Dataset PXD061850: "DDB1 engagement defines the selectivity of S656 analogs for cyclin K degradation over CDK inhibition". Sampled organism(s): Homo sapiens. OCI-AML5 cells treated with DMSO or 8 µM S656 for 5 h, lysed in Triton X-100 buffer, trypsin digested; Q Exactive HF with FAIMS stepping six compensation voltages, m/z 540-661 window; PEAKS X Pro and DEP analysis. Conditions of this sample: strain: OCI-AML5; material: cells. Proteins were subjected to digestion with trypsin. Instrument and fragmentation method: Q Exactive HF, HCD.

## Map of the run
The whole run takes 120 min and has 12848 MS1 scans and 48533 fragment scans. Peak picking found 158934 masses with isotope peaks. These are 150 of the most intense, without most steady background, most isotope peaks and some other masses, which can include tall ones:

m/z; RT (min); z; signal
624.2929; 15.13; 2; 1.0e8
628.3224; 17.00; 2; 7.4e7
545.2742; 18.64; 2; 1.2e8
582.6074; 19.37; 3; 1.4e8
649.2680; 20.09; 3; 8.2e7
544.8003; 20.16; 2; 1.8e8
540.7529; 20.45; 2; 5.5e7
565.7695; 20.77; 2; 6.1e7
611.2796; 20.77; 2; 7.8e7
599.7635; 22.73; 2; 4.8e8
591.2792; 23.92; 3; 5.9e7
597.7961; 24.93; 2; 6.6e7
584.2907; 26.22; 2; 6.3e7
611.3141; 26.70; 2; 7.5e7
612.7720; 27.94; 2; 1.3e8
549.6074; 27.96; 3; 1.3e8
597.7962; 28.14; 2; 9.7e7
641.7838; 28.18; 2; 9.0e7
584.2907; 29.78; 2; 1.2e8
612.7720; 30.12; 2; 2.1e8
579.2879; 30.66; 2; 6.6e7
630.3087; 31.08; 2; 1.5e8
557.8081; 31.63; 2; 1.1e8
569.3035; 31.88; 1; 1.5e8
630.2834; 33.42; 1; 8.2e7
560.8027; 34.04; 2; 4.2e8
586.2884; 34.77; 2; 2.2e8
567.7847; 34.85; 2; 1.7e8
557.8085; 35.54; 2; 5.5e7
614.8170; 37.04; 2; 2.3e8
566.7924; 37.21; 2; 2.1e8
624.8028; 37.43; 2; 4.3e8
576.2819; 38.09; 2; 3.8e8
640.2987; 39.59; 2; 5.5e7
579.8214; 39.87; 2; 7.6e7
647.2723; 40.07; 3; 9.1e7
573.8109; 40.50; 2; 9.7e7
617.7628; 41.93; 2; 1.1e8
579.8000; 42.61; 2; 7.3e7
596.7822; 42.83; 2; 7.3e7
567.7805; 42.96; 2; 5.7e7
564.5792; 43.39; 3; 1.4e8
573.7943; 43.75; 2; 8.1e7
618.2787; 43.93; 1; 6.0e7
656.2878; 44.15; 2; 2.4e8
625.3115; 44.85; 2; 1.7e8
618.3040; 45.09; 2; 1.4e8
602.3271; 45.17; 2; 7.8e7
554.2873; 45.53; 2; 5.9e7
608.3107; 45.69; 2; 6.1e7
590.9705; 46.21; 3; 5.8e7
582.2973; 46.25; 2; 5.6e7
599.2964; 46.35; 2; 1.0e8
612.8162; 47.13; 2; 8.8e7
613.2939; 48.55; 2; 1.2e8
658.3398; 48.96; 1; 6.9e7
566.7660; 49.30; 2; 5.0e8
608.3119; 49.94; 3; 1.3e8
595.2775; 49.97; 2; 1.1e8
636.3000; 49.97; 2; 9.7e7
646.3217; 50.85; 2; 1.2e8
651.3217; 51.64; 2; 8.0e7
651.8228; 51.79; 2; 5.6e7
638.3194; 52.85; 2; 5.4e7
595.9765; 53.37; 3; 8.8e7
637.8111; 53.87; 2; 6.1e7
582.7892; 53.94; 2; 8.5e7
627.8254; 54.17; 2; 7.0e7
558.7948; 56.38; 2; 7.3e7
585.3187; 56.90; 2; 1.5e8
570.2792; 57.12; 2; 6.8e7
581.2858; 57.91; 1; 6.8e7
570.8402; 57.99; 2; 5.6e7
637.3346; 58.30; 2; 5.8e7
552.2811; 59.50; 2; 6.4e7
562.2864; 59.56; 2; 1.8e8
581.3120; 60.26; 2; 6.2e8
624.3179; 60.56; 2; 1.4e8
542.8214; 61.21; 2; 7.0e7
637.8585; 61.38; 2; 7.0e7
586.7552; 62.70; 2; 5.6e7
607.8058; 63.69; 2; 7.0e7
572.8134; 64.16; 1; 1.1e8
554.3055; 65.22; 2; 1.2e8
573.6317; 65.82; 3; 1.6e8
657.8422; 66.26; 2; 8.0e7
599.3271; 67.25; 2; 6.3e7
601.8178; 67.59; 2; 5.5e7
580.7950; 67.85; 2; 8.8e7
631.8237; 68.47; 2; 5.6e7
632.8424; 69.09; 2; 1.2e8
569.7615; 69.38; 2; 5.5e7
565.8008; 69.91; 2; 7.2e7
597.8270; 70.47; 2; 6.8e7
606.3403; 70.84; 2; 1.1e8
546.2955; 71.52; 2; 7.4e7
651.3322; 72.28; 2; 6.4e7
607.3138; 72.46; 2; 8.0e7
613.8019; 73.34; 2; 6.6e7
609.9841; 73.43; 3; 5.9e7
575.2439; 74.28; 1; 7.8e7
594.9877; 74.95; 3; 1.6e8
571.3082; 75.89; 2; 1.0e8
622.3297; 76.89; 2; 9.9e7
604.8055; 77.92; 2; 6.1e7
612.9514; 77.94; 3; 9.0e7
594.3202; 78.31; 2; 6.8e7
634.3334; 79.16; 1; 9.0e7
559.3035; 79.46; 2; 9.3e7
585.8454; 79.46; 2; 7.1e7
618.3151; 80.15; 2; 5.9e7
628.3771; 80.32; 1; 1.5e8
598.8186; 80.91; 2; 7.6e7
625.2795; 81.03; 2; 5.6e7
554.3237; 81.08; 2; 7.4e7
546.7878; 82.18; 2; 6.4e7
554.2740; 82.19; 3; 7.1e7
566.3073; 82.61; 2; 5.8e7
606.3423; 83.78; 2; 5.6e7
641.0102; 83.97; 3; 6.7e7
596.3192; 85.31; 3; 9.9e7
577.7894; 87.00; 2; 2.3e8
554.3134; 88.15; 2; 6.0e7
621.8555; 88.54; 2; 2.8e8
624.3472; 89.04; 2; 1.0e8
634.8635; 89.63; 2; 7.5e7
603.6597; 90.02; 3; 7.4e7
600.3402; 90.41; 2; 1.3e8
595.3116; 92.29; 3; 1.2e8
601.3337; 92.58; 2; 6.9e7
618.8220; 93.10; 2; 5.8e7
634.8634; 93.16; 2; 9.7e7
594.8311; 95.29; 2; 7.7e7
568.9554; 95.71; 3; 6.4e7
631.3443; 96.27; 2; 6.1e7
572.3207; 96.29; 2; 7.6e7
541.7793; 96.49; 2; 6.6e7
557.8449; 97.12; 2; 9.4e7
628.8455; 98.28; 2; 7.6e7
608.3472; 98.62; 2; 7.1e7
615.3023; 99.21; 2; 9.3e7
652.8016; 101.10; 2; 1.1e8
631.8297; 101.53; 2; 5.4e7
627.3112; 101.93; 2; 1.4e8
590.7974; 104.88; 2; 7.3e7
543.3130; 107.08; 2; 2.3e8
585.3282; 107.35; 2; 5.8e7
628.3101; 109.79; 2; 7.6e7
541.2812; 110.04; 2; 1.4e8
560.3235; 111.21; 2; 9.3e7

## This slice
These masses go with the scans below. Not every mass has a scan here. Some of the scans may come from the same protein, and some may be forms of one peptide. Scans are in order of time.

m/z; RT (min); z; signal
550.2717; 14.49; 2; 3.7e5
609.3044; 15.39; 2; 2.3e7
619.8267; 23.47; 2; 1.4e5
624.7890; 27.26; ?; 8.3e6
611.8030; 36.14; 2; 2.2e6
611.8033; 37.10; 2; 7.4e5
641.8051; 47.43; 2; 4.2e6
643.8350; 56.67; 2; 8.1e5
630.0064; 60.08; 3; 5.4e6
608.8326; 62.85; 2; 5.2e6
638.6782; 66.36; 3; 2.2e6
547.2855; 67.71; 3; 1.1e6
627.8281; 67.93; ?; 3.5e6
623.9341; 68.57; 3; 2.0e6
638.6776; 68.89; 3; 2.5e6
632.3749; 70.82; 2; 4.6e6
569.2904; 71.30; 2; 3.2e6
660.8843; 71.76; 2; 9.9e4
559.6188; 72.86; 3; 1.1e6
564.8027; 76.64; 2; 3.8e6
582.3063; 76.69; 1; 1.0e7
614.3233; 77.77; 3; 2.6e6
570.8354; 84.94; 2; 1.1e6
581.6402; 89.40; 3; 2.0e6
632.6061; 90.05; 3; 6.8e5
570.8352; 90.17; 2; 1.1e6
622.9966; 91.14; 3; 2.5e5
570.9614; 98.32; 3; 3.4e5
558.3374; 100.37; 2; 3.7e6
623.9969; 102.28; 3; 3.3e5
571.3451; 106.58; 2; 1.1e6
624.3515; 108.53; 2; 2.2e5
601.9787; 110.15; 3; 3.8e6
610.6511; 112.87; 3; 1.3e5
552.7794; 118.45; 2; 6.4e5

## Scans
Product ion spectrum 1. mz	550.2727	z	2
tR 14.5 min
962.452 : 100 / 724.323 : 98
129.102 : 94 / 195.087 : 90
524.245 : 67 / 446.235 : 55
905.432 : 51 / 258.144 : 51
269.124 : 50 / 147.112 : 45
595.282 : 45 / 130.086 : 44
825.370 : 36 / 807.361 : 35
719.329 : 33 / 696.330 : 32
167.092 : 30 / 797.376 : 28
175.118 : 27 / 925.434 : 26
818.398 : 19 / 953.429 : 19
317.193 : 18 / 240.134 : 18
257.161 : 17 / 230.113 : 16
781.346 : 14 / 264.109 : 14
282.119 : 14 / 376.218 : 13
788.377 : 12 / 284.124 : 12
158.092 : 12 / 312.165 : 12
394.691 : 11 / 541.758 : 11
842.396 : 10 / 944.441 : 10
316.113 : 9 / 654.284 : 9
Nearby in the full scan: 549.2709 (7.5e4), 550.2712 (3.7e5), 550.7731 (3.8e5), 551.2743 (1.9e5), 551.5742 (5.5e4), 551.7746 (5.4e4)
Putative IDs:
  [+26.0157]-ERPDAETQK - likely, 70%
Protein: Ubiquitin carboxyl-terminal hydrolase 4 (USP4, Q13107), if the peptide is right
Fragment assignments:
ion	m/z
y1-18	129.102
y1-17	130.086
y1	147.112
y2-18	257.161
y2-17	258.144
PDA internal	284.124
b2	312.165
DAE internal	316.113
y3	376.218
y7(2+)	394.691
b4	524.245
prec-17(2+)	541.758
b5	595.282
a6	696.330
b6	724.323
y7	788.377
a7	797.376
b7-18	807.361
b7	825.370
a8	925.434
b8	953.429

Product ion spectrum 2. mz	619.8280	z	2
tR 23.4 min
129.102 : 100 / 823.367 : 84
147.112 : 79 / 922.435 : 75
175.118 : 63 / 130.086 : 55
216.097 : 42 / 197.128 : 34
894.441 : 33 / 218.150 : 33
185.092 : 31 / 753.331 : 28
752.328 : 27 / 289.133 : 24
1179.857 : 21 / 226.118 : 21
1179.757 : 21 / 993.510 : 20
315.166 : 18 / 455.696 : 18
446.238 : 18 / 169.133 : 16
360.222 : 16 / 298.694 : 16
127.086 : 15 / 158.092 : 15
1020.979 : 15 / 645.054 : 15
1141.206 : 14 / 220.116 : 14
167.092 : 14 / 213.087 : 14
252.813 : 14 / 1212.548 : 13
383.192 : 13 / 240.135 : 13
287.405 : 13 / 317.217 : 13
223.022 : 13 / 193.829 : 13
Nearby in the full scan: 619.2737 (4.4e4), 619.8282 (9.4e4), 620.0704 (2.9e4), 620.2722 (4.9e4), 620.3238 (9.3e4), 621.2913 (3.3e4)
Putative IDs:
  [+26.0157]-DANGRPDAVVAK - very likely, 85%
Protein: Ubiquitin carboxyl-terminal hydrolase 4 (USP4, Q13107)
Fragment assignments:
ion	m/z
y1-18	129.102
y1-17	130.086
y1	147.112
a2	185.092
b2	213.087
y2	218.150
y3	317.217
PDAV internal	383.192
b7	752.328
b8	823.367
a9	894.441
b9	922.435

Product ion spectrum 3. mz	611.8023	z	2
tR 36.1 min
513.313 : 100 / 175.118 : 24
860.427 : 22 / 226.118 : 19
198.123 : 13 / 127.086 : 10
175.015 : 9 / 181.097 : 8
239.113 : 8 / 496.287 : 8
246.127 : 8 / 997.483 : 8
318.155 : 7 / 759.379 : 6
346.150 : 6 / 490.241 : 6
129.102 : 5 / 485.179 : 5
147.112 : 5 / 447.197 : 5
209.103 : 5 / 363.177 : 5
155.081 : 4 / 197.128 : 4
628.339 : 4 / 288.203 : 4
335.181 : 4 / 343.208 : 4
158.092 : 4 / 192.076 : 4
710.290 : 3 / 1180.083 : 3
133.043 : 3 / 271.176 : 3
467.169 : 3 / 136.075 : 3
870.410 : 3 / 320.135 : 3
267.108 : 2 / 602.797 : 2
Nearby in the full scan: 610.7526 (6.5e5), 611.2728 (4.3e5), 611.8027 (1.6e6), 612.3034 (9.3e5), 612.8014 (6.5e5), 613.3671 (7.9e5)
Putative IDs:
  [+26.0157]-QAHTMDPQLR - very likely, 90%
Protein: Fatty acid synthase (FASN, P49327)
Fragment assignments:
ion	m/z
a1	127.086
b1	155.081
y1-17	158.092
y1	175.118
a2	198.123
AH internal	209.103
b2	226.118
HT internal	239.113
y2-17	271.176
y2	288.203
a3	335.181
b3-17	346.150
b3	363.177
b4-17	447.197
HTMD internal	485.179
y8-18(2+)	490.241
y4-17	496.287
y4	513.313
prec-18(2+)	602.797
y5	628.339
b6	710.290
y6	759.379
y7	860.427
y8	997.483

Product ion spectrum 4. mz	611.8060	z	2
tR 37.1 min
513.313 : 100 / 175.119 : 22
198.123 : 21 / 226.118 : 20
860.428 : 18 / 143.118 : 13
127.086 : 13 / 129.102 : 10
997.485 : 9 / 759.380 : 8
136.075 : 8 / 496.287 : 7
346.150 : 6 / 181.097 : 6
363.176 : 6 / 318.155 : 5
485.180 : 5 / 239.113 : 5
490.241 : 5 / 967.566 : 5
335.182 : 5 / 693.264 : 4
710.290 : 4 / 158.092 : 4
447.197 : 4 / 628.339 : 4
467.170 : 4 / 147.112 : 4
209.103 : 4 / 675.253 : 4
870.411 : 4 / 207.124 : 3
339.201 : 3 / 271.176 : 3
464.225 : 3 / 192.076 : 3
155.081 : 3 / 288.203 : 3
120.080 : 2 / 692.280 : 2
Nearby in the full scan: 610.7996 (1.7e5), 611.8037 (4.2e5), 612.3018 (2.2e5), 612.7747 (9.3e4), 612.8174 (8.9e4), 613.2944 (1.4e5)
Same precursor as scan 3. The peaks in common include scan 3's b6, y1, y2, y4, y5, y6, y7 and y8.
Putative IDs:
  [+26.0157]-QAHTMDPQLR - very likely, 85%
Protein: Fatty acid synthase (FASN, P49327)
Fragment assignments:
ion	m/z
a1	127.086
b1	155.081
y1-17	158.092
y1	175.119
a2	198.123
AH internal	209.103
b2	226.118
HT internal	239.113
y2-17	271.176
y2	288.203
a3	335.182
PQL internal	339.201
b3-17	346.150
b3	363.176
b4-17	447.197
b4	464.225
HTMD internal	485.180
y8-18(2+)	490.241
y4-17	496.287
y4	513.313
y5	628.339
b6-18	692.280
b6-17	693.264
b6	710.290
y6	759.380
y7	860.428
y8	997.485

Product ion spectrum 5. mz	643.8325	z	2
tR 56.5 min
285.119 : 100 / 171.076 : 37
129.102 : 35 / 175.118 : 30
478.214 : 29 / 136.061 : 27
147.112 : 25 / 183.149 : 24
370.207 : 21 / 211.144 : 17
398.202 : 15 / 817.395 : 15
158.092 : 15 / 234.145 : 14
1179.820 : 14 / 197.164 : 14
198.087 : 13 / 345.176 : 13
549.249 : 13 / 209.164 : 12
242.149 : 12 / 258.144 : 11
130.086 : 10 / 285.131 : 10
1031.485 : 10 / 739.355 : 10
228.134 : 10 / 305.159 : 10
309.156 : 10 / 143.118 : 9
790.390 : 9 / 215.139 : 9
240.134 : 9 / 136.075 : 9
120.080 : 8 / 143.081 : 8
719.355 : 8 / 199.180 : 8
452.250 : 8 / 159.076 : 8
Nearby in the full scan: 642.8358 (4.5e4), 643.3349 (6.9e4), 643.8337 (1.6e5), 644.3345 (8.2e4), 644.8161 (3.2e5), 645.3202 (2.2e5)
Putative IDs:
  [+26.0157]-SGNIPAGTTVDTK - toss-up, 40%
Protein: Protein argonaute-2 (AGO2, Q9UKV8), if the peptide is right
Fragment assignments:
ion	m/z
y1-18	129.102
y1-17	130.086
a2	143.081
y1	147.112
b2	171.076
b3	285.119
y3-18	345.176
a4	370.207
b4	398.202

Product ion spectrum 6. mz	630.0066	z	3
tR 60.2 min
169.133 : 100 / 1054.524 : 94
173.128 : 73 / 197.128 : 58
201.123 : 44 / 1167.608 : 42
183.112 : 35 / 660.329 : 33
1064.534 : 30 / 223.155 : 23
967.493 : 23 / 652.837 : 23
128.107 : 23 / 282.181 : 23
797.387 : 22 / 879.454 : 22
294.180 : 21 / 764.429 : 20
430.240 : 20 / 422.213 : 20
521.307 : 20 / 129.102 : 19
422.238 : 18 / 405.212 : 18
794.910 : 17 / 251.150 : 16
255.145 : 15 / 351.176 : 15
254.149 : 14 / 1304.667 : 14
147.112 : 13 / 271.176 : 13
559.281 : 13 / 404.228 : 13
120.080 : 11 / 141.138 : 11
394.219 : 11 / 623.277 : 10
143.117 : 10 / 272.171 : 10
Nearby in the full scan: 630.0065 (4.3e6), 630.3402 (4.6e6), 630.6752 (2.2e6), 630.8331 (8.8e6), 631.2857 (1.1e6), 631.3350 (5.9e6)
Putative IDs:
  VTVAGGVHISGLHTESAPR - near certain, 99%
Protein: Fatty acid synthase (FASN, P49327)
Fragment assignments:
ion	m/z
a2	173.128
b2-18	183.112
b2	201.123
HI-28 internal	223.155
HI internal	251.150
y2-17	255.145
y2	272.171
b3-18	282.181
GGVH internal	351.176
y4	430.240
y5	559.281
y12(2+)	652.837
y6	660.329
y16(2+)	794.910
y7	797.387
y9	967.493
y10	1054.524
y11	1167.608
y12	1304.667

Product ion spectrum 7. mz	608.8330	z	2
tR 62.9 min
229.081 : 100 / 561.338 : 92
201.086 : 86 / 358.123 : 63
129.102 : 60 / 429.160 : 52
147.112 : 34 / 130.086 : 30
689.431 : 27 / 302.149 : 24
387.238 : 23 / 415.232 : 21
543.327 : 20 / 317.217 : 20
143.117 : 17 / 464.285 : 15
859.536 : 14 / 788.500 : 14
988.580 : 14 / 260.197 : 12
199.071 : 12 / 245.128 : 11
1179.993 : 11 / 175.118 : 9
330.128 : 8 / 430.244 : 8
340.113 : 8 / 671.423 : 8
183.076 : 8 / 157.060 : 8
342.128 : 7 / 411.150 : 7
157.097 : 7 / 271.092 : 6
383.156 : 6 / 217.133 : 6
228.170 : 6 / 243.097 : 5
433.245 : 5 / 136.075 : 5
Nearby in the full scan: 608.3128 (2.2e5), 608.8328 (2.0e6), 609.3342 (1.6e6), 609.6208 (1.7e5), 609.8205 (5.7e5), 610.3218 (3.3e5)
Putative IDs:
  [+26.0157]-SDEAVKPFGLK - very likely, 90%
Protein: Fatty acid synthase (FASN, P49327)
Fragment assignments:
ion	m/z
y1-18	129.102
y1-17	130.086
y1	147.112
a2	201.086
PF-28 internal	217.133
VK internal	228.170
b2	229.081
PF internal	245.128
y2	260.197
PFG internal	302.149
y3	317.217
a3	330.128
b3-18	340.113
b3	358.123
b4-18	411.150
PFGL internal	415.232
b4	429.160
KPFG internal	430.244
y4	464.285
y5	561.338
y6	689.431
y7	788.500
y8	859.536
y9	988.580

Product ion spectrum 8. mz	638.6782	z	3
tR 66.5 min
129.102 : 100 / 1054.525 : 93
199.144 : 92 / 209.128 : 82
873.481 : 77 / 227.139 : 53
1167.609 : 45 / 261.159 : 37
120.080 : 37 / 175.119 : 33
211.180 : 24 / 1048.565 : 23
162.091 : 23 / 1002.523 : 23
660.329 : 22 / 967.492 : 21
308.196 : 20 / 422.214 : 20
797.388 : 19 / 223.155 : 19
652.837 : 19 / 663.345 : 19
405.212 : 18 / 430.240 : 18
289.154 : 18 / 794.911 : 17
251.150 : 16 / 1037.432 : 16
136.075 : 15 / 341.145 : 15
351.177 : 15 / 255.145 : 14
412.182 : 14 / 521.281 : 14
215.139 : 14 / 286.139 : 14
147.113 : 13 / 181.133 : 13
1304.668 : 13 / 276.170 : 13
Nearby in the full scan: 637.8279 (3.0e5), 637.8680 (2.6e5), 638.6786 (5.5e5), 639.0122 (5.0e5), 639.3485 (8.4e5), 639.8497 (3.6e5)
Compared with scan 6, the neutral mass is about 26.01 Da heavier. Shared peaks include scan 6's y6, y7, y9, y10, y11, y12, y12(2+) and y16(2+). Moved by the same mass: scan 6's b2 to 227.139.
Putative IDs:
  [+26.0157]-VTVAGGVHISGLHTESAPR - very likely, 85%
Protein: Fatty acid synthase (FASN, P49327)
Fragment assignments:
ion	m/z
y1	175.119
a2	199.144
b2-18	209.128
HI-28 internal	223.155
b2	227.139
HI internal	251.150
y2-17	255.145
b3-18	308.196
GGVH internal	351.177
y4	430.240
y12(2+)	652.837
y6	660.329
y16(2+)	794.911
y7	797.388
y9	967.492
y10	1054.525
y11	1167.609
y12	1304.668

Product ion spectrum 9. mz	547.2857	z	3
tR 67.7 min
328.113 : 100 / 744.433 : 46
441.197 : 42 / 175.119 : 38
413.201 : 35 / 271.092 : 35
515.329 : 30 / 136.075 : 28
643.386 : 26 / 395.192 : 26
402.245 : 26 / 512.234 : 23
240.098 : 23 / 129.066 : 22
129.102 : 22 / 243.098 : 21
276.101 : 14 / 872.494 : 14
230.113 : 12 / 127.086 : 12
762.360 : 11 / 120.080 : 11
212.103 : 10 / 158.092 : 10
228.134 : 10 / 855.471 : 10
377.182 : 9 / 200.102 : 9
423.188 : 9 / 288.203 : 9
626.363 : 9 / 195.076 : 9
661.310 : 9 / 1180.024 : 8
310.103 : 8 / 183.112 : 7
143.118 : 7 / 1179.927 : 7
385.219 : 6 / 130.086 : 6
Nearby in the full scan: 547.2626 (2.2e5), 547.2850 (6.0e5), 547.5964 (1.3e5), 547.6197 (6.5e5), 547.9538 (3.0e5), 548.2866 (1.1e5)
Putative IDs:
  [+26.0157]-EDGLAQQQTQLNLR - very likely, 90%
Protein: Fatty acid synthase (FASN, P49327)
Fragment assignments:
ion	m/z
y1-17	158.092
y1	175.119
AQ internal	200.102
QT-18 internal	212.103
LN internal	228.134
QT internal	230.113
a2	243.098
b2	271.092
y2	288.203
b3-18	310.103
b3	328.113
y3-17	385.219
y3	402.245
a4	413.201
b4-18	423.188
b4	441.197
b5	512.234
y4	515.329
y5-17	626.363
y5	643.386
y6	744.433
y7-17	855.471
y7	872.494

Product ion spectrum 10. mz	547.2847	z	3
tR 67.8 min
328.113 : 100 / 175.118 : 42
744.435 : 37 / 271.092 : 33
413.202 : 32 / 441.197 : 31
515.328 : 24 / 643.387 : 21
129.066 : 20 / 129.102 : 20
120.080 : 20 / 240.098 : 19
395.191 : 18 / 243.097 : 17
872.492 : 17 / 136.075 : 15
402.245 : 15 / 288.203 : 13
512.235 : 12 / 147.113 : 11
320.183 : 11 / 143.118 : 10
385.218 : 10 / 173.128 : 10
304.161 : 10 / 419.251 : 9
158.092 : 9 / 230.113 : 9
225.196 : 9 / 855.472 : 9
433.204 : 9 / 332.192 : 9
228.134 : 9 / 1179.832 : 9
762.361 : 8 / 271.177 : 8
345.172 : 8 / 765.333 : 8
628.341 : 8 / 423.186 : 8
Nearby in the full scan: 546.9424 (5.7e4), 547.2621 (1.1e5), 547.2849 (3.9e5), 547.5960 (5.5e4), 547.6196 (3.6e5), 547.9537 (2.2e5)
Same precursor as scan 9 and at about the same time. The peaks in common include scan 9's b5, y1, y2, y3, y4, y5, y6 and y7.
Putative IDs:
  [+26.0157]-EDGLAQQQTQLNLR - very likely, 90%
Protein: Fatty acid synthase (FASN, P49327)
Fragment assignments:
ion	m/z
y1-17	158.092
y1	175.118
LN internal	228.134
QT internal	230.113
a2	243.097
b2	271.092
y2-17	271.177
y2	288.203
b3	328.113
y3-17	385.218
y3	402.245
a4	413.202
b4-18	423.186
b4	441.197
b5	512.235
y4	515.328
y5	643.387
y6	744.435
y7-17	855.472
y7	872.492

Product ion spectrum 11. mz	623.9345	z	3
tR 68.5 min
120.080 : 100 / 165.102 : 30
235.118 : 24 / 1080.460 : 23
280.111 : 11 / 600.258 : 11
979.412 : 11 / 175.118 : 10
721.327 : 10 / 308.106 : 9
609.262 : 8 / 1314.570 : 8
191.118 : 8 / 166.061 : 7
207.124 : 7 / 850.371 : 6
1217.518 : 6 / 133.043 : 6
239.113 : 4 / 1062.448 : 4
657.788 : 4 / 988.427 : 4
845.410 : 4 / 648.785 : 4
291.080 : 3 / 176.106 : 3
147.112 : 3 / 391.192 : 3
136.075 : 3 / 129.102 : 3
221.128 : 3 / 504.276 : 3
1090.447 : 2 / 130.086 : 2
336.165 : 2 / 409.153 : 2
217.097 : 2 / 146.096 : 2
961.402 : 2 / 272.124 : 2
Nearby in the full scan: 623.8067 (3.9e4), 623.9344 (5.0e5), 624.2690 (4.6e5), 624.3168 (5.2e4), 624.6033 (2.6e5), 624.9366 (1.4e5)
Putative IDs:
  FC[+57.0215]FTPHTEEGC[+57.0215]LSER - near certain, 99%
Protein: Fatty acid synthase (FASN, P49327)
Fragment assignments:
ion	m/z
Imm-F	120.080
Imm-C(cam)	133.043
y1	175.118
PH-28 internal	207.124
PH internal	235.118
HT internal	239.113
a2	280.111
b2	308.106
TPH internal	336.165
y3	391.192
C[+57.0215]FT internal	409.153
y4	504.276
y10-18(2+)	600.258
y10(2+)	609.262
y11-18(2+)	648.785
y11(2+)	657.788
y6	721.327
y7	850.371
y8-18	961.402
y8	979.412
y9-18	1062.448
y9	1080.460
y10	1217.518
y11	1314.570

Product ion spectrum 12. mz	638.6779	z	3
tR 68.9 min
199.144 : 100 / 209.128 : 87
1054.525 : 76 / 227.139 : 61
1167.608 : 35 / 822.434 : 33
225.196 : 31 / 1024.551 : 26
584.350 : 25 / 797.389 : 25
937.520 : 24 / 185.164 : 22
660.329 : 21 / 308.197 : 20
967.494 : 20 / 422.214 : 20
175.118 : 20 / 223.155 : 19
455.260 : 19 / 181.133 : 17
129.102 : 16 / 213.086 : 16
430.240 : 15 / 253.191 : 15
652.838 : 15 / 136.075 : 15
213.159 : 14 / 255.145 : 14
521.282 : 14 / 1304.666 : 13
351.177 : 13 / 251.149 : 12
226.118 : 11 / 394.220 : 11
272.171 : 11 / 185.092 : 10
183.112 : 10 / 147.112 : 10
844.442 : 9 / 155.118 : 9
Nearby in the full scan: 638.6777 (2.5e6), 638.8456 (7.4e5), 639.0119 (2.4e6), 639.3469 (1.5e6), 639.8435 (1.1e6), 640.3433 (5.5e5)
Same precursor as scan 8, but 2 min later. Shared peaks include scan 8's y4, y6, y7, y9, y10, y11, y12 and y12(2+).
Putative IDs:
  [+26.0157]-VTVAGGVHISGLHTESAPR - very likely, 90%
Protein: Fatty acid synthase (FASN, P49327)
Fragment assignments:
ion	m/z
y1	175.118
a2	199.144
b2-18	209.128
HI-28 internal	223.155
b2	227.139
HI internal	251.149
y2-17	255.145
y2	272.171
b3-18	308.197
GGVH internal	351.177
y4	430.240
y12(2+)	652.838
y6	660.329
y7	797.389
y17(2+)	844.442
y9	967.494
y10	1054.525
y11	1167.608
y12	1304.666

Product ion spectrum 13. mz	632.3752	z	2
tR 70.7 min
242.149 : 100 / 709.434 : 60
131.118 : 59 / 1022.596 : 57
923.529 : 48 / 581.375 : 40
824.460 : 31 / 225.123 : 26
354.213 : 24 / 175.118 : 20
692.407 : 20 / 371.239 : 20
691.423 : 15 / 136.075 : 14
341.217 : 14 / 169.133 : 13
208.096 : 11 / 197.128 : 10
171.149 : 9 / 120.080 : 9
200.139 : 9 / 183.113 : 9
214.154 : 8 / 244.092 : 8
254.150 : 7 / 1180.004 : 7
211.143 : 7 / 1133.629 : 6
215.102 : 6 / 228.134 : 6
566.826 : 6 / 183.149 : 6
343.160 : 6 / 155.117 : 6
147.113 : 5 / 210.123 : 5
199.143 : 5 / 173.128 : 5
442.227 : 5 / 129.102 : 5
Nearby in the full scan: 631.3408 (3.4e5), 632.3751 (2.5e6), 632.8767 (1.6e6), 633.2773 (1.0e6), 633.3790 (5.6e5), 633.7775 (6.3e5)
Putative IDs:
  LQVVDQPLPVR - near certain, 99%
Protein: Fatty acid synthase (FASN, P49327)
Fragment assignments:
ion	m/z
PV-28 internal	169.133
VV-28 internal	171.149
y1	175.118
PL-28 internal	183.149
PV internal	197.128
VV internal	199.143
QV-28 internal	200.139
PL internal	211.143
a2	214.154
VD internal	215.102
b2-17	225.123
QV internal	228.134
b2	242.149
DQ internal	244.092
b3	341.217
VDQ internal	343.160
y3-17	354.213
y3	371.239
QVVD internal	442.227
y10-18(2+)	566.826
y5	581.375
y6-17	692.407
y6	709.434
y7	824.460
y8	923.529
y9	1022.596
y10-17	1133.629

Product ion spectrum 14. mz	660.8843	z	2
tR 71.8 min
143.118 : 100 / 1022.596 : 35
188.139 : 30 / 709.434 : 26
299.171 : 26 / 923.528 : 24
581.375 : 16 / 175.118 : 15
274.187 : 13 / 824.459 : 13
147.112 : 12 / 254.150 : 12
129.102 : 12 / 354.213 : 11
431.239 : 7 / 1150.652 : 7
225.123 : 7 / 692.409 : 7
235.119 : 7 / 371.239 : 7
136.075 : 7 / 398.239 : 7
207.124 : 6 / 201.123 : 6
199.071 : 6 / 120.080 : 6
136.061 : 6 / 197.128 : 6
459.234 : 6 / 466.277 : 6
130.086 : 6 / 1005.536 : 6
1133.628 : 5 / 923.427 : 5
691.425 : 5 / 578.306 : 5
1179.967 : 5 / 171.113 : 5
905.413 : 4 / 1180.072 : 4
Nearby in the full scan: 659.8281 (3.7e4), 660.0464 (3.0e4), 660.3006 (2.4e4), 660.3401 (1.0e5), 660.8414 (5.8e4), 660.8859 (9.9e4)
Relative to scan 13, this peptide measures about 57.02 Da heavier. Recurring here: scan 13's y1, y3, y5, y6, y7, y8 and y9. Moved by the same mass: scan 13's b2 to 299.171, b3 to 398.239.
Putative IDs:
  [+57.0215]-LQVVDQPLPVR - very likely, 90%
Protein: Fatty acid synthase (FASN, P49327)
Fragment assignments:
ion	m/z
a1	143.118
b1	171.113
y1	175.118
PV internal	197.128
y2	274.187
b2	299.171
y3-17	354.213
y3	371.239
b3	398.239
y5	581.375
y6-17	692.409
y6	709.434
y7	824.459
y8	923.528
y9	1022.596
y10-17	1133.628
y10	1150.652

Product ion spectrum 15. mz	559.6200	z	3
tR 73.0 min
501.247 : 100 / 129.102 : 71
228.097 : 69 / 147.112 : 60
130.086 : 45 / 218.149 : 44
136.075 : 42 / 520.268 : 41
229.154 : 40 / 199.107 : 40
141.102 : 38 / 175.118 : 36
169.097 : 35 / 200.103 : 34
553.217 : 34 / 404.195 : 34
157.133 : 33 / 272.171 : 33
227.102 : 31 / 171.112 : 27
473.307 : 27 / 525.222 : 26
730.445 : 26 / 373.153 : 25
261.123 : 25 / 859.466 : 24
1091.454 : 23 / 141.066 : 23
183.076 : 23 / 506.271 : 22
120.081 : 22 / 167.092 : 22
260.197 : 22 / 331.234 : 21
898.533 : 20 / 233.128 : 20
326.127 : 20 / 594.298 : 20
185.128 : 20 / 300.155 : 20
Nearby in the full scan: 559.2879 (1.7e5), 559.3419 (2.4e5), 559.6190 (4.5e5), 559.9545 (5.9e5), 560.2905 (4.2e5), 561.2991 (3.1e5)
Putative IDs:
  [+26.0157]-SNMGHPEPASGLAALAK - very likely, 90%
Protein: Fatty acid synthase (FASN, P49327)
Fragment assignments:
ion	m/z
y1-18	129.102
y1-17	130.086
y1	147.112
a2	200.103
y2	218.149
b2	228.097
MGH internal	326.127
y3	331.234
y5	473.307
a5	525.222
b5	553.217
y8	730.445
y10	898.533
b11	1091.454

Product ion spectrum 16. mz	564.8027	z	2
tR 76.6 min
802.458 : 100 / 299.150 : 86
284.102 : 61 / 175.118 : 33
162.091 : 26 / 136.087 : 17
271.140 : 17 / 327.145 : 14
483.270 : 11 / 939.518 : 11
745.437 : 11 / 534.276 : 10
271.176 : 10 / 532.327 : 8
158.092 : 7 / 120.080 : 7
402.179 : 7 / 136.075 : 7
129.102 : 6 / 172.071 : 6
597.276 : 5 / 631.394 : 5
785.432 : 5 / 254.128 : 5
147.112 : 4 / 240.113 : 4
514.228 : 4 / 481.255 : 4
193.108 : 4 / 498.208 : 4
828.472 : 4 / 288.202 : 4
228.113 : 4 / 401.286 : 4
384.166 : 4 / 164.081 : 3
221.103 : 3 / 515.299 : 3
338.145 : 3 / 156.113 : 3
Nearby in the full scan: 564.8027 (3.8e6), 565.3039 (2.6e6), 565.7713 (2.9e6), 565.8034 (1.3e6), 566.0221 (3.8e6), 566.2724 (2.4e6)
Putative IDs:
  [+26.0157]-YHGNVMLLR - very likely, 85%
Protein: Fatty acid synthase (FASN, P49327)
Fragment assignments:
ion	m/z
Imm-Y	136.075
y1-17	158.092
a1	162.091
GN internal	172.071
y1	175.118
GNV internal	271.140
y2-17	271.176
y2	288.202
a2	299.150
b2	327.145
b3	384.166
y3	401.286
GNVM internal	402.179
b4	498.208
y4-17	515.299
y4	532.327
b5	597.276
y5	631.394
y6	745.437
y7-17	785.432
y7	802.458
y8	939.518

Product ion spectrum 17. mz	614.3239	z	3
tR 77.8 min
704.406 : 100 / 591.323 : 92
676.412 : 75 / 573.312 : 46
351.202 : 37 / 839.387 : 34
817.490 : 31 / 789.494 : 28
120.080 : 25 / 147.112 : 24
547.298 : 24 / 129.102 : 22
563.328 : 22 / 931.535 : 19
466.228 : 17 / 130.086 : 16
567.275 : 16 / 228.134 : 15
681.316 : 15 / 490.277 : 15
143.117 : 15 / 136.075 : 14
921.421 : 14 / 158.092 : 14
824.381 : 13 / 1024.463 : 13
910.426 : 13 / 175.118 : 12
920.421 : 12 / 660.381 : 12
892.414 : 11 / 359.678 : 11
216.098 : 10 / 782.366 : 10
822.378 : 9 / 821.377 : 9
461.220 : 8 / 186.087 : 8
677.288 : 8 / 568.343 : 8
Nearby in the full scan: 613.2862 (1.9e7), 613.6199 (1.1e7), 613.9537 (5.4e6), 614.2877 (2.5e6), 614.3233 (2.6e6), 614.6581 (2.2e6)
Putative IDs:
  RVYATILNAGTNTDGFK - near certain, 99%
Protein: Fatty acid synthase (FASN, P49327)
Fragment assignments:
ion	m/z
b2-17(2+)	120.080
y1-18	129.102
y1-17	130.086
Imm-Y	136.075
y1	147.112
NA-28 internal	158.092
NA internal	186.087
TN internal	216.098
LN internal	228.134
y3	351.202
y4	466.228
b4	490.277
a5	563.328
y5	567.275
b5-18	573.312
b5	591.323
a6	676.412
y6	681.316
b6	704.406
y7	782.366
a7	789.494
b7	817.490
y8-18	821.377
y8-18+i	822.378
y8	839.387
y9-18	892.414
y9	910.426
b8	931.535
y10	1024.463

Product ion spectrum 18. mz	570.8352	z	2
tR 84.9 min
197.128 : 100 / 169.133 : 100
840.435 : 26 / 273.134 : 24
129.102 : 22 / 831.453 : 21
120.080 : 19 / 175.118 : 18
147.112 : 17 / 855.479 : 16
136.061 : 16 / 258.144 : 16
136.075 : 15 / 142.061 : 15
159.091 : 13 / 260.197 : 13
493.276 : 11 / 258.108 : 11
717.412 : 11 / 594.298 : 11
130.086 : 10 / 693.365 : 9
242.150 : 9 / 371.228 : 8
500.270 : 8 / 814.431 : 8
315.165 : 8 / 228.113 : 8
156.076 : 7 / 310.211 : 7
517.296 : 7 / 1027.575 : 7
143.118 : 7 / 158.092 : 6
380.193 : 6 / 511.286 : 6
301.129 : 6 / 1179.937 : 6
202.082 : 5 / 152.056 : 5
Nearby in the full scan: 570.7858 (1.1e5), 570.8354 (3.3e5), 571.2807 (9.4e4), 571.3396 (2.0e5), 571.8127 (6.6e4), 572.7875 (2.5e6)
Putative IDs:
  [+26.0157]-LGINSLQELK - likely, 80%
Protein: Tumor protein D52 (TPD52, P55327), if the peptide is right
Fragment assignments:
ion	m/z
y1-18	129.102
y1-17	130.086
y1	147.112
a2	169.133
b2	197.128
NS internal	202.082
LQ internal	242.150
QE internal	258.108
y2	260.197
b3	310.211
INS internal	315.165
y3-18	371.228
b5-18	493.276
y4-17	500.270
b5	511.286
y4	517.296
y6	717.412
y7-17	814.431
y7	831.453

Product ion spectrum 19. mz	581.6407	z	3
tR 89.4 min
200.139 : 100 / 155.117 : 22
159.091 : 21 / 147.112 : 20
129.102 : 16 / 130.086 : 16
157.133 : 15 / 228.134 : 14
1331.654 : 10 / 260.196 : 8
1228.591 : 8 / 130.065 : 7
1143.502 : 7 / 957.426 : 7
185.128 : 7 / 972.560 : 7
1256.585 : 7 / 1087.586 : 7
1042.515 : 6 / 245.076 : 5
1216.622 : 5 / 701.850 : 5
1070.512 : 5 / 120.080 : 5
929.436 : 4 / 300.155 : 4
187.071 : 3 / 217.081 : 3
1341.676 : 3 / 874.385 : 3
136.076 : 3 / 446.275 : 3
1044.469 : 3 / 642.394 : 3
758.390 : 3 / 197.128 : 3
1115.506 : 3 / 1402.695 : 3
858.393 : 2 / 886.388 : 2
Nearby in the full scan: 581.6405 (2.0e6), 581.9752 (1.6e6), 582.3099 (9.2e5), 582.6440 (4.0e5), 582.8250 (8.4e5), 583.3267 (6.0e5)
Putative IDs:
  [+57.0215]-GILADEDSSRPVWLK - likely, 70%
Protein: Fatty acid synthase (FASN, P49327), if the peptide is right
Fragment assignments:
ion	m/z
y1-18	129.102
y1-17	130.086
y1	147.112
LA-28 internal	157.133
Imm-W	159.091
LA internal	185.128
AD internal	187.071
PV internal	197.128
a2	200.139
DE-28 internal	217.081
b2	228.134
DE internal	245.076
y2	260.196
LAD internal	300.155
y3	446.275
y5	642.394
y12(2+)	701.850
y13(2+)	758.390
y8	972.560
y9	1087.586
y10	1216.622
y11	1331.654
y12	1402.695

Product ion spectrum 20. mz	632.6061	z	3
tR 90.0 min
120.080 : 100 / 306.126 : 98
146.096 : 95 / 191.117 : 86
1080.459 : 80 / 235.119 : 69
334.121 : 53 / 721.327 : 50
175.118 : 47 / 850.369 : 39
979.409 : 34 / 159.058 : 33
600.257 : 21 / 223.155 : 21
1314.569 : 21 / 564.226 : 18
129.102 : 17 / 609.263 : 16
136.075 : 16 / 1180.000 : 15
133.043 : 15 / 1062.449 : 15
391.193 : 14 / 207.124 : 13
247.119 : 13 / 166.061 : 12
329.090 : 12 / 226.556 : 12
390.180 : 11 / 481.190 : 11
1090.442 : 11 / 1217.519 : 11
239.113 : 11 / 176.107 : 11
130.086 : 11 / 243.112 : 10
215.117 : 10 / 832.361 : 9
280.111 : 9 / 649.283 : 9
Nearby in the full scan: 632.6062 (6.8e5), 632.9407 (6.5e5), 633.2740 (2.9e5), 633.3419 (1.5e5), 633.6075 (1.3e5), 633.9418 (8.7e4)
Relative to scan 11, the neutral mass is about 26.01 Da heavier. The peaks in common include that scan's y3, y6, y7, y8, y9, y10, y10(2+) and y11. Moved by the same mass: scan 11's b2 to 334.121.
Putative IDs:
  [+26.0157]-FC[+57.0215]FTPHTEEGC[+57.0215]LSER - very likely, 85%
Protein: Fatty acid synthase (FASN, P49327)
Fragment assignments:
ion	m/z
Imm-F	120.080
Imm-C(cam)	133.043
a1	146.096
y1	175.118
PH-28 internal	207.124
PH internal	235.119
HT internal	239.113
a2	306.126
b2	334.121
y3	391.193
b3	481.190
b4-18	564.226
y10-18(2+)	600.257
y10(2+)	609.263
y6	721.327
y7-18	832.361
y7	850.369
y8	979.409
y9-18	1062.449
y9	1080.459
y10	1217.519
y11	1314.569

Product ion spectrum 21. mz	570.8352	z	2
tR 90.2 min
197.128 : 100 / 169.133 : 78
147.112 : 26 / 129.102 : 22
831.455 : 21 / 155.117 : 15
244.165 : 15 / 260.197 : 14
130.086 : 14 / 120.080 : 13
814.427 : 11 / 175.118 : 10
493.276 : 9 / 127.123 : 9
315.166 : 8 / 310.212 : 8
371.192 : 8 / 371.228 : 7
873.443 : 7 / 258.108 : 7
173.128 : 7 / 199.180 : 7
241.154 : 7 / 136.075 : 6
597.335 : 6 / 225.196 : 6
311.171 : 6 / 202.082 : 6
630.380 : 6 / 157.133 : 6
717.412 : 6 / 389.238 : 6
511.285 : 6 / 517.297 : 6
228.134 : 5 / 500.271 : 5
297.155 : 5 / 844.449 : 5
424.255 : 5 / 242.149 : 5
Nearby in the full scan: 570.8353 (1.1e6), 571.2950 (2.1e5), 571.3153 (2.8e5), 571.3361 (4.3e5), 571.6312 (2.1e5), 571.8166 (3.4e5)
Putative IDs:
  [+26.0157]-LGINSLQELK - very likely, 90%
Protein: Tumor protein D52 (TPD52, P55327)
Fragment assignments:
ion	m/z
y1-18	129.102
y1-17	130.086
y1	147.112
a2	169.133
b2	197.128
NS internal	202.082
IN internal	228.134
LQ internal	242.149
QE internal	258.108
y2	260.197
INS-18 internal	297.155
b3	310.212
INS internal	315.166
LQE internal	371.192
y3-18	371.228
y3	389.238
b4	424.255
b5-18	493.276
y4-17	500.271
b5	511.285
y4	517.297
y5	630.380
y6	717.412
y7-17	814.427
y7	831.455

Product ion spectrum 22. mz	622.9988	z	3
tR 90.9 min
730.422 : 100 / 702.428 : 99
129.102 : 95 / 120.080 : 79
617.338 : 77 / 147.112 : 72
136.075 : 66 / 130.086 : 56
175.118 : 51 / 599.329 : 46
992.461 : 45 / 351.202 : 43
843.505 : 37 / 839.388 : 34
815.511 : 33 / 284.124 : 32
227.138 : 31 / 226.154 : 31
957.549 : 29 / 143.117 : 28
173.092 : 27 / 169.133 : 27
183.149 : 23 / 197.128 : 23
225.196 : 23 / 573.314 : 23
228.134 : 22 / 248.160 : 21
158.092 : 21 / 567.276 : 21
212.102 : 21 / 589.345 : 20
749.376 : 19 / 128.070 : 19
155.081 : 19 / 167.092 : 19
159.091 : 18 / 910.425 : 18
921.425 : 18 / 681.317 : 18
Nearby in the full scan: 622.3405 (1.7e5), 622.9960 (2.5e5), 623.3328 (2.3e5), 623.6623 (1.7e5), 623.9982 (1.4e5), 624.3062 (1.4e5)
Against scan 17, the neutral mass is about 26.02 Da heavier. Shared peaks include that scan's y1, y3, y5, y6, y8 and y9. Shifted by that mass: scan 17's b5 to 617.338, b6 to 730.422, b7 to 843.505, b8 to 957.549.
Putative IDs:
  [+26.0157]-RVYATILNAGTNTDGFK - likely, 75%
Protein: Fatty acid synthase (FASN, P49327), if the peptide is right
Fragment assignments:
ion	m/z
Imm-F	120.080
y1-18	129.102
y1-17	130.086
Imm-Y	136.075
y1	147.112
AT-18 internal	155.081
AT internal	173.092
LN internal	228.134
y3	351.202
y5	567.276
a5	589.345
b5-18	599.329
b5	617.338
y6	681.317
a6	702.428
b6	730.422
a7	815.511
y8	839.388
b7	843.505
y9	910.425
b8	957.549

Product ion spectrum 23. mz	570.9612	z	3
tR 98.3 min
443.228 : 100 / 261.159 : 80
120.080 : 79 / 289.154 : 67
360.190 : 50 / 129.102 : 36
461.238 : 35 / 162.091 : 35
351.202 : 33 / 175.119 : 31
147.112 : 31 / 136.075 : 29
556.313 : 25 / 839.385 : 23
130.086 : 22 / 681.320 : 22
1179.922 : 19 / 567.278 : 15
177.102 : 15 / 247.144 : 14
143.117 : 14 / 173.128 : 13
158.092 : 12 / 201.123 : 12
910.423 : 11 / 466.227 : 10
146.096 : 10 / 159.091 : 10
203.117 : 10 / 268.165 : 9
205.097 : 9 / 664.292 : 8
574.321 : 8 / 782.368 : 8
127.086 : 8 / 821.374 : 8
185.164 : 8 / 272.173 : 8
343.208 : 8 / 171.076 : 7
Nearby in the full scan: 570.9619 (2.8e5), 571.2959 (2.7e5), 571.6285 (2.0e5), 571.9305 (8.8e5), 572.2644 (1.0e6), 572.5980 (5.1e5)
Against scan 17, this peptide measures about 130.09 Da lighter. The peaks in common include that scan's y1, y3, y4, y5, y6, y7, y8 and y9. Moved by the same mass: that scan's b4 to 360.190 (b3 here), b5 to 461.238 (b4 here), b6 to 574.321 (b5 here).
Putative IDs:
  [+26.0157]-VYATILNAGTNTDGFK - very likely, 90%
Protein: Fatty acid synthase (FASN, P49327)
Fragment assignments:
ion	m/z
Imm-F	120.080
y1-18	129.102
y1-17	130.086
Imm-Y	136.075
y1	147.112
GF-28 internal	177.102
GF internal	205.097
a2	261.159
b2	289.154
y3	351.202
b3	360.190
b4-18	443.228
b4	461.238
y4	466.227
b5-18	556.313
y5	567.278
b5	574.321
y6-17	664.292
y6	681.320
y7	782.368
y8-18	821.374
y8	839.385
y9	910.423

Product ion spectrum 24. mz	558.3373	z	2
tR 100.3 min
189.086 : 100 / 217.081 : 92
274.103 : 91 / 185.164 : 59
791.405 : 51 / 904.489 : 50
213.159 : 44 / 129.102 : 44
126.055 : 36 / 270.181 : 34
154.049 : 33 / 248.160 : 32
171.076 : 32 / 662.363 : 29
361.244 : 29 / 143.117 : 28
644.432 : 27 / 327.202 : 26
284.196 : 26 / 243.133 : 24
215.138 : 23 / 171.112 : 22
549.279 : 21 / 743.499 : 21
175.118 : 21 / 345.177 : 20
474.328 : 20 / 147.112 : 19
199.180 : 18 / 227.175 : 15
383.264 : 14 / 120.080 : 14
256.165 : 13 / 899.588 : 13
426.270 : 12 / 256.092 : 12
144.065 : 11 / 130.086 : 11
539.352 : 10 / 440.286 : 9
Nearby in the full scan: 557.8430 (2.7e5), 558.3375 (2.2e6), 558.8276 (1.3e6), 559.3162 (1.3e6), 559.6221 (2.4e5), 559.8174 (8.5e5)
Putative IDs:
  SEGVVAVLLTK - near certain, 99%
Protein: Fatty acid synthase (FASN, P49327)
Fragment assignments:
ion	m/z
y1-18	129.102
y1-17	130.086
y1	147.112
a2	189.086
b2	217.081
y2	248.160
b3-18	256.092
GVV internal	256.165
VVA internal	270.181
b3	274.103
AVL internal	284.196
GVVA internal	327.202
y3	361.244
VAVL internal	383.264
y4	474.328
y6	644.432
y7	743.499
y9	899.588

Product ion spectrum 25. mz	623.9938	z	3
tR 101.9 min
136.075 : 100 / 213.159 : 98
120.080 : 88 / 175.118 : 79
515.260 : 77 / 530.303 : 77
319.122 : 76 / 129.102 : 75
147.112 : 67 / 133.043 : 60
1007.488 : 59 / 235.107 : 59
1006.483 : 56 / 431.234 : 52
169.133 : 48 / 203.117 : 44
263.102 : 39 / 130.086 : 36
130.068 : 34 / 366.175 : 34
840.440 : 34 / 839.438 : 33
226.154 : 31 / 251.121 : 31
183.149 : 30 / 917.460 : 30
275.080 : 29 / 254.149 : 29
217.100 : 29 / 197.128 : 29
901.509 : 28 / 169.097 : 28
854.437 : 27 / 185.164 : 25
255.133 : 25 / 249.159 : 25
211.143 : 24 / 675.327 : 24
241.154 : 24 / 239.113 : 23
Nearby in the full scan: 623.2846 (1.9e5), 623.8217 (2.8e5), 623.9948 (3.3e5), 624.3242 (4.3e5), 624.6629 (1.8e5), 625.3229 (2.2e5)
Putative IDs:
  HTYLPLEVC[+57.0215]NIVAGQR - very likely, 90%
Protein: Protein argonaute-2 (AGO2, Q9UKV8) (or a close relative)
Fragment assignments:
ion	m/z
Imm-C(cam)	133.043
Imm-Y	136.075
y1	175.118
b2	239.113
y4	431.234
b4	515.260
y5	530.303
b7	854.437
y8	917.460

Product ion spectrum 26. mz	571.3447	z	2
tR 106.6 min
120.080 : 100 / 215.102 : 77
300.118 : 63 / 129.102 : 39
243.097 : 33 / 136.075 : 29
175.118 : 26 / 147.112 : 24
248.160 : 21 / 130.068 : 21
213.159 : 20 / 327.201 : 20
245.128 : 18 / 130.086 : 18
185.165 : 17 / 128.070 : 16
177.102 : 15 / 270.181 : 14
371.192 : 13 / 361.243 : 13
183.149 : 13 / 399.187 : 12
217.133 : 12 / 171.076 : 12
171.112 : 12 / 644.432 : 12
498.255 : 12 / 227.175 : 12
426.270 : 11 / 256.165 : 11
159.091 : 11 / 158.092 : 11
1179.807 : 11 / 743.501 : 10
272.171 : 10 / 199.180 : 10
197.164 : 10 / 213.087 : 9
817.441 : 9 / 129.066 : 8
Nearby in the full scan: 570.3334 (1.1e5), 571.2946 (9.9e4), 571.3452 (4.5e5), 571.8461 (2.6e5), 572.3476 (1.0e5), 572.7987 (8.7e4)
Compared with scan 24, this peptide measures about 26.01 Da heavier. Shared peaks include scan 24's y1, y2, y3, y6 and y7. Shifted by that mass: that scan's b2 to 243.097, b3 to 300.118.
Putative IDs:
  [+26.0157]-SEGVVAVLLTK - very likely, 90%
Protein: Fatty acid synthase (FASN, P49327)
Fragment assignments:
ion	m/z
y1-18	129.102
y1-17	130.086
y1	147.112
a2	215.102
b2	243.097
y2	248.160
GVV internal	256.165
VVA internal	270.181
b3	300.118
GVVA internal	327.201
y3	361.243
a4	371.192
b4	399.187
b5	498.255
y6	644.432
y7	743.501

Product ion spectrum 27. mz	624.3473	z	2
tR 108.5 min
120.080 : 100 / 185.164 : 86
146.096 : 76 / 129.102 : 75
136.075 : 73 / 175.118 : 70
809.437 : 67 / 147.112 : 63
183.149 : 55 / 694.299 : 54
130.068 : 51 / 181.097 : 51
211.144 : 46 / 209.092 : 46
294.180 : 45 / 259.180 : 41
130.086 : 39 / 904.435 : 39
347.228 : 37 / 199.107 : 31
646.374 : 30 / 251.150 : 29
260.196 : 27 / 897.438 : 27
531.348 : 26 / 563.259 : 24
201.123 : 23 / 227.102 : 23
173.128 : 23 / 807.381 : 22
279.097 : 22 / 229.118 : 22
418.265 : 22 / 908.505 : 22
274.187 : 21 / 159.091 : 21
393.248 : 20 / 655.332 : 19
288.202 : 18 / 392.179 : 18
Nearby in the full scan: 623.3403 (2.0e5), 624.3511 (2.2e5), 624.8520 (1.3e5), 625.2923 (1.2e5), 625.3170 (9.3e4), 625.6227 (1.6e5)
Putative IDs:
  EPLVYDLASLK - near certain, 99%
Protein: E3 ubiquitin-protein ligase RNF25 (RNF25, Q96BH1)
Fragment assignments:
ion	m/z
y1-18	129.102
y1-17	130.086
Imm-Y	136.075
y1	147.112
a2	199.107
b2-18	209.092
b2	227.102
y2	260.196
y3	347.228
YDL internal	392.179
y4	418.265
y5	531.348
y6	646.374
y7	809.437
y8	908.505
Likely also present: AFIHWVSQPLMC[+57.0215]EVR, charge 3, m/z 624.98; its peaks: y1 175.118, y2 274.187, y4 563.259, b5 655.332, y5 694.299, y6 807.381, y7 904.435

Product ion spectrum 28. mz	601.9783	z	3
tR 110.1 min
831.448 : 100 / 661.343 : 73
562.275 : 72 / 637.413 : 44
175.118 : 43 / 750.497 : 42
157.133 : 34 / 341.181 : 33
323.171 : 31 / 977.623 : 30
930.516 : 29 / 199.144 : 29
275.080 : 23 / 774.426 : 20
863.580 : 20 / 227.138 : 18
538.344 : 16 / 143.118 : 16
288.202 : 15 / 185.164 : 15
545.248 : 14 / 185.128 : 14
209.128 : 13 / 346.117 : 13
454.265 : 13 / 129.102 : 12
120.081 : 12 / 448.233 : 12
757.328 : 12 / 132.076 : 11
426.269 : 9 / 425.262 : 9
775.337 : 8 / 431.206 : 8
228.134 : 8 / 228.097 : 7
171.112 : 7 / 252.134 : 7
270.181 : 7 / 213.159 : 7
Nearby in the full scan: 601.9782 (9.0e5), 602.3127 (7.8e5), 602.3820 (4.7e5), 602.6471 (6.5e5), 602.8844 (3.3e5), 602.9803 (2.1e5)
Putative IDs:
  AINC[+57.0215]ATSGVVGLVNC[+57.0215]LR - near certain, 99%
Protein: Fatty acid synthase (FASN, P49327)
Fragment assignments:
ion	m/z
GL-28 internal	143.118
a2	157.133
GL internal	171.112
y1	175.118
b2	185.128
LV-28 internal	185.164
VV internal	199.144
LV internal	213.159
IN internal	228.134
VGL internal	270.181
NC[+57.0215] internal	275.080
y2	288.202
NC[+57.0215]A internal	346.117
y3-17	431.206
y3	448.233
y4-17	545.248
y4	562.275
y5	661.343
b8-18	757.328
y6	774.426
b8	775.337
y7	831.448
y8	930.516

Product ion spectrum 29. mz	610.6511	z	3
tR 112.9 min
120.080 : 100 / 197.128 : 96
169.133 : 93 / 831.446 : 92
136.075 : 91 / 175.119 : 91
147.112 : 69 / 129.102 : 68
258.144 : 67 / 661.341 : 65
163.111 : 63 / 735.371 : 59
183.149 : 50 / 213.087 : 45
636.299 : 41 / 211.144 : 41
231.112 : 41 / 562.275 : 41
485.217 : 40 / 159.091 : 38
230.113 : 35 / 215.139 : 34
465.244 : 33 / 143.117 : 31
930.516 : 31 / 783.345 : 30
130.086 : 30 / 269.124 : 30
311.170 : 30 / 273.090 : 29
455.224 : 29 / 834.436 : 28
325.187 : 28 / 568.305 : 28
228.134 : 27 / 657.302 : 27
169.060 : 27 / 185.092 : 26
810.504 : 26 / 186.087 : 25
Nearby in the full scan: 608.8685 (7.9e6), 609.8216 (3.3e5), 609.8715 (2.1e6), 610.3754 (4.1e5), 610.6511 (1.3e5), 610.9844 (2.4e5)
Compared with scan 28, this peptide measures about 26.02 Da heavier. The peaks in common include scan 28's y1, y4, y5, y7 and y8. Moved by the same mass: that scan's b2 to 211.144.
Putative IDs:
  [+26.0157]-AINC[+57.0215]ATSGVVGLVNC[+57.0215]LR - very likely, 90%
Protein: Fatty acid synthase (FASN, P49327)
Fragment assignments:
ion	m/z
y1	175.119
a2	183.149
b2	211.144
b3	325.187
b4	485.217
y4	562.275
b6	657.302
y5	661.341
b8-18	783.345
y7	831.446
y8	930.516

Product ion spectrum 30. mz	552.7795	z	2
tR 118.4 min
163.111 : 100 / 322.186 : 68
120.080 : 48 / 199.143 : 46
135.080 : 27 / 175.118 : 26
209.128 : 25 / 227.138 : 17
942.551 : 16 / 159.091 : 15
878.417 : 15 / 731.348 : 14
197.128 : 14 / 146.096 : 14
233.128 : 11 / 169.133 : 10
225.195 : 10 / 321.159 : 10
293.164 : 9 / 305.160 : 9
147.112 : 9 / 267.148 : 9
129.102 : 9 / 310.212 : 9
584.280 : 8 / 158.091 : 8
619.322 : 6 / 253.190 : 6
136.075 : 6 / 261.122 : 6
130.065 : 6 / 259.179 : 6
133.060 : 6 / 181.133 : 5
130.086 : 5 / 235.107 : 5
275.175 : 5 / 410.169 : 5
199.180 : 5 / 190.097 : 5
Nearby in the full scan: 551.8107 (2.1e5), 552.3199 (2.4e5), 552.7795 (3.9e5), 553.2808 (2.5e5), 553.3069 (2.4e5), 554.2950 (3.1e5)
Putative IDs:
  [+26.0157]-LSFFFDFR - very likely, 85%
Protein: Fatty acid synthase (FASN, P49327)
Fragment assignments:
ion	m/z
Imm-F	120.080
y1-17	158.091
y1	175.118
a2	199.143
b2-18	209.128
b2	227.138
SF internal	235.107
y2-17	305.160
y2	322.186
FFD internal	410.169
y4	584.280
y5	731.348
y6	878.417

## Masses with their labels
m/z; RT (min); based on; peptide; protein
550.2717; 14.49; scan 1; [+26.0157]-ERPDAETQK (uncertain); USP4, if the peptide is right
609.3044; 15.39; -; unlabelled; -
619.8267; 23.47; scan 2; [+26.0157]-DANGRPDAVVAK; USP4
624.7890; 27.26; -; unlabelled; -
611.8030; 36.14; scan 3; [+26.0157]-QAHTMDPQLR; FASN
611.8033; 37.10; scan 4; [+26.0157]-QAHTMDPQLR; FASN
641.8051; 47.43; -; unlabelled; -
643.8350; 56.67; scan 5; [+26.0157]-SGNIPAGTTVDTK (only a guess); AGO2, if the peptide is right
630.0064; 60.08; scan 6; VTVAGGVHISGLHTESAPR; FASN
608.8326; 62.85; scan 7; [+26.0157]-SDEAVKPFGLK; FASN
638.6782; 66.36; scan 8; [+26.0157]-VTVAGGVHISGLHTESAPR; FASN
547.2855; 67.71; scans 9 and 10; [+26.0157]-EDGLAQQQTQLNLR; FASN
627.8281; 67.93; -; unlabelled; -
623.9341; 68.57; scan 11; FC[+57.0215]FTPHTEEGC[+57.0215]LSER; FASN
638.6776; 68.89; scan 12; [+26.0157]-VTVAGGVHISGLHTESAPR; FASN
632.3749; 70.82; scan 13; LQVVDQPLPVR; FASN
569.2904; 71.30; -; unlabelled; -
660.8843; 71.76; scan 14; [+57.0215]-LQVVDQPLPVR; FASN
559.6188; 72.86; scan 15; [+26.0157]-SNMGHPEPASGLAALAK; FASN
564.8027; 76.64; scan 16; [+26.0157]-YHGNVMLLR; FASN
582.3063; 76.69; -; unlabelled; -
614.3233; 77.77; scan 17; RVYATILNAGTNTDGFK; FASN
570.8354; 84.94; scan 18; [+26.0157]-LGINSLQELK (uncertain); TPD52, if the peptide is right
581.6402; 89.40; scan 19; [+57.0215]-GILADEDSSRPVWLK (uncertain); FASN, if the peptide is right
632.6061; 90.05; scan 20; [+26.0157]-FC[+57.0215]FTPHTEEGC[+57.0215]LSER; FASN
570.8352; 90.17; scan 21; [+26.0157]-LGINSLQELK; TPD52
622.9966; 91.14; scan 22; [+26.0157]-RVYATILNAGTNTDGFK (uncertain); FASN, if the peptide is right
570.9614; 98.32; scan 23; [+26.0157]-VYATILNAGTNTDGFK; FASN
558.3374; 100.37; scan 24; SEGVVAVLLTK; FASN
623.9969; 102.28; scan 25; HTYLPLEVC[+57.0215]NIVAGQR; AGO2 (or a close relative)
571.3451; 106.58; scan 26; [+26.0157]-SEGVVAVLLTK; FASN
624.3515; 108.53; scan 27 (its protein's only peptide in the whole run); EPLVYDLASLK; RNF25 (rests on one peptide)
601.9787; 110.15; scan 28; AINC[+57.0215]ATSGVVGLVNC[+57.0215]LR; FASN
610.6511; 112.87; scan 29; [+26.0157]-AINC[+57.0215]ATSGVVGLVNC[+57.0215]LR; FASN
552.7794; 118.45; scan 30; [+26.0157]-LSFFFDFR; FASN

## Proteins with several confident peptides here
- Scans 3, 4, 6, 7, 8, 9, 10, 11, 12, 13, 14, 15, 16, 17, 20, 23, 24, 26, 28, 29 and 30: 13 peptides of Fatty acid synthase (FASN, P49327). These scans cover residues 71-80, 144-151, 225-235, 241-257, 327-343, 374-384, 523-533, 1086-1104, 1117-1131, 1445-1461, 2207-2220 and 2439-2447 of its 2511 residues. Scans 19 and 22 may belong here too.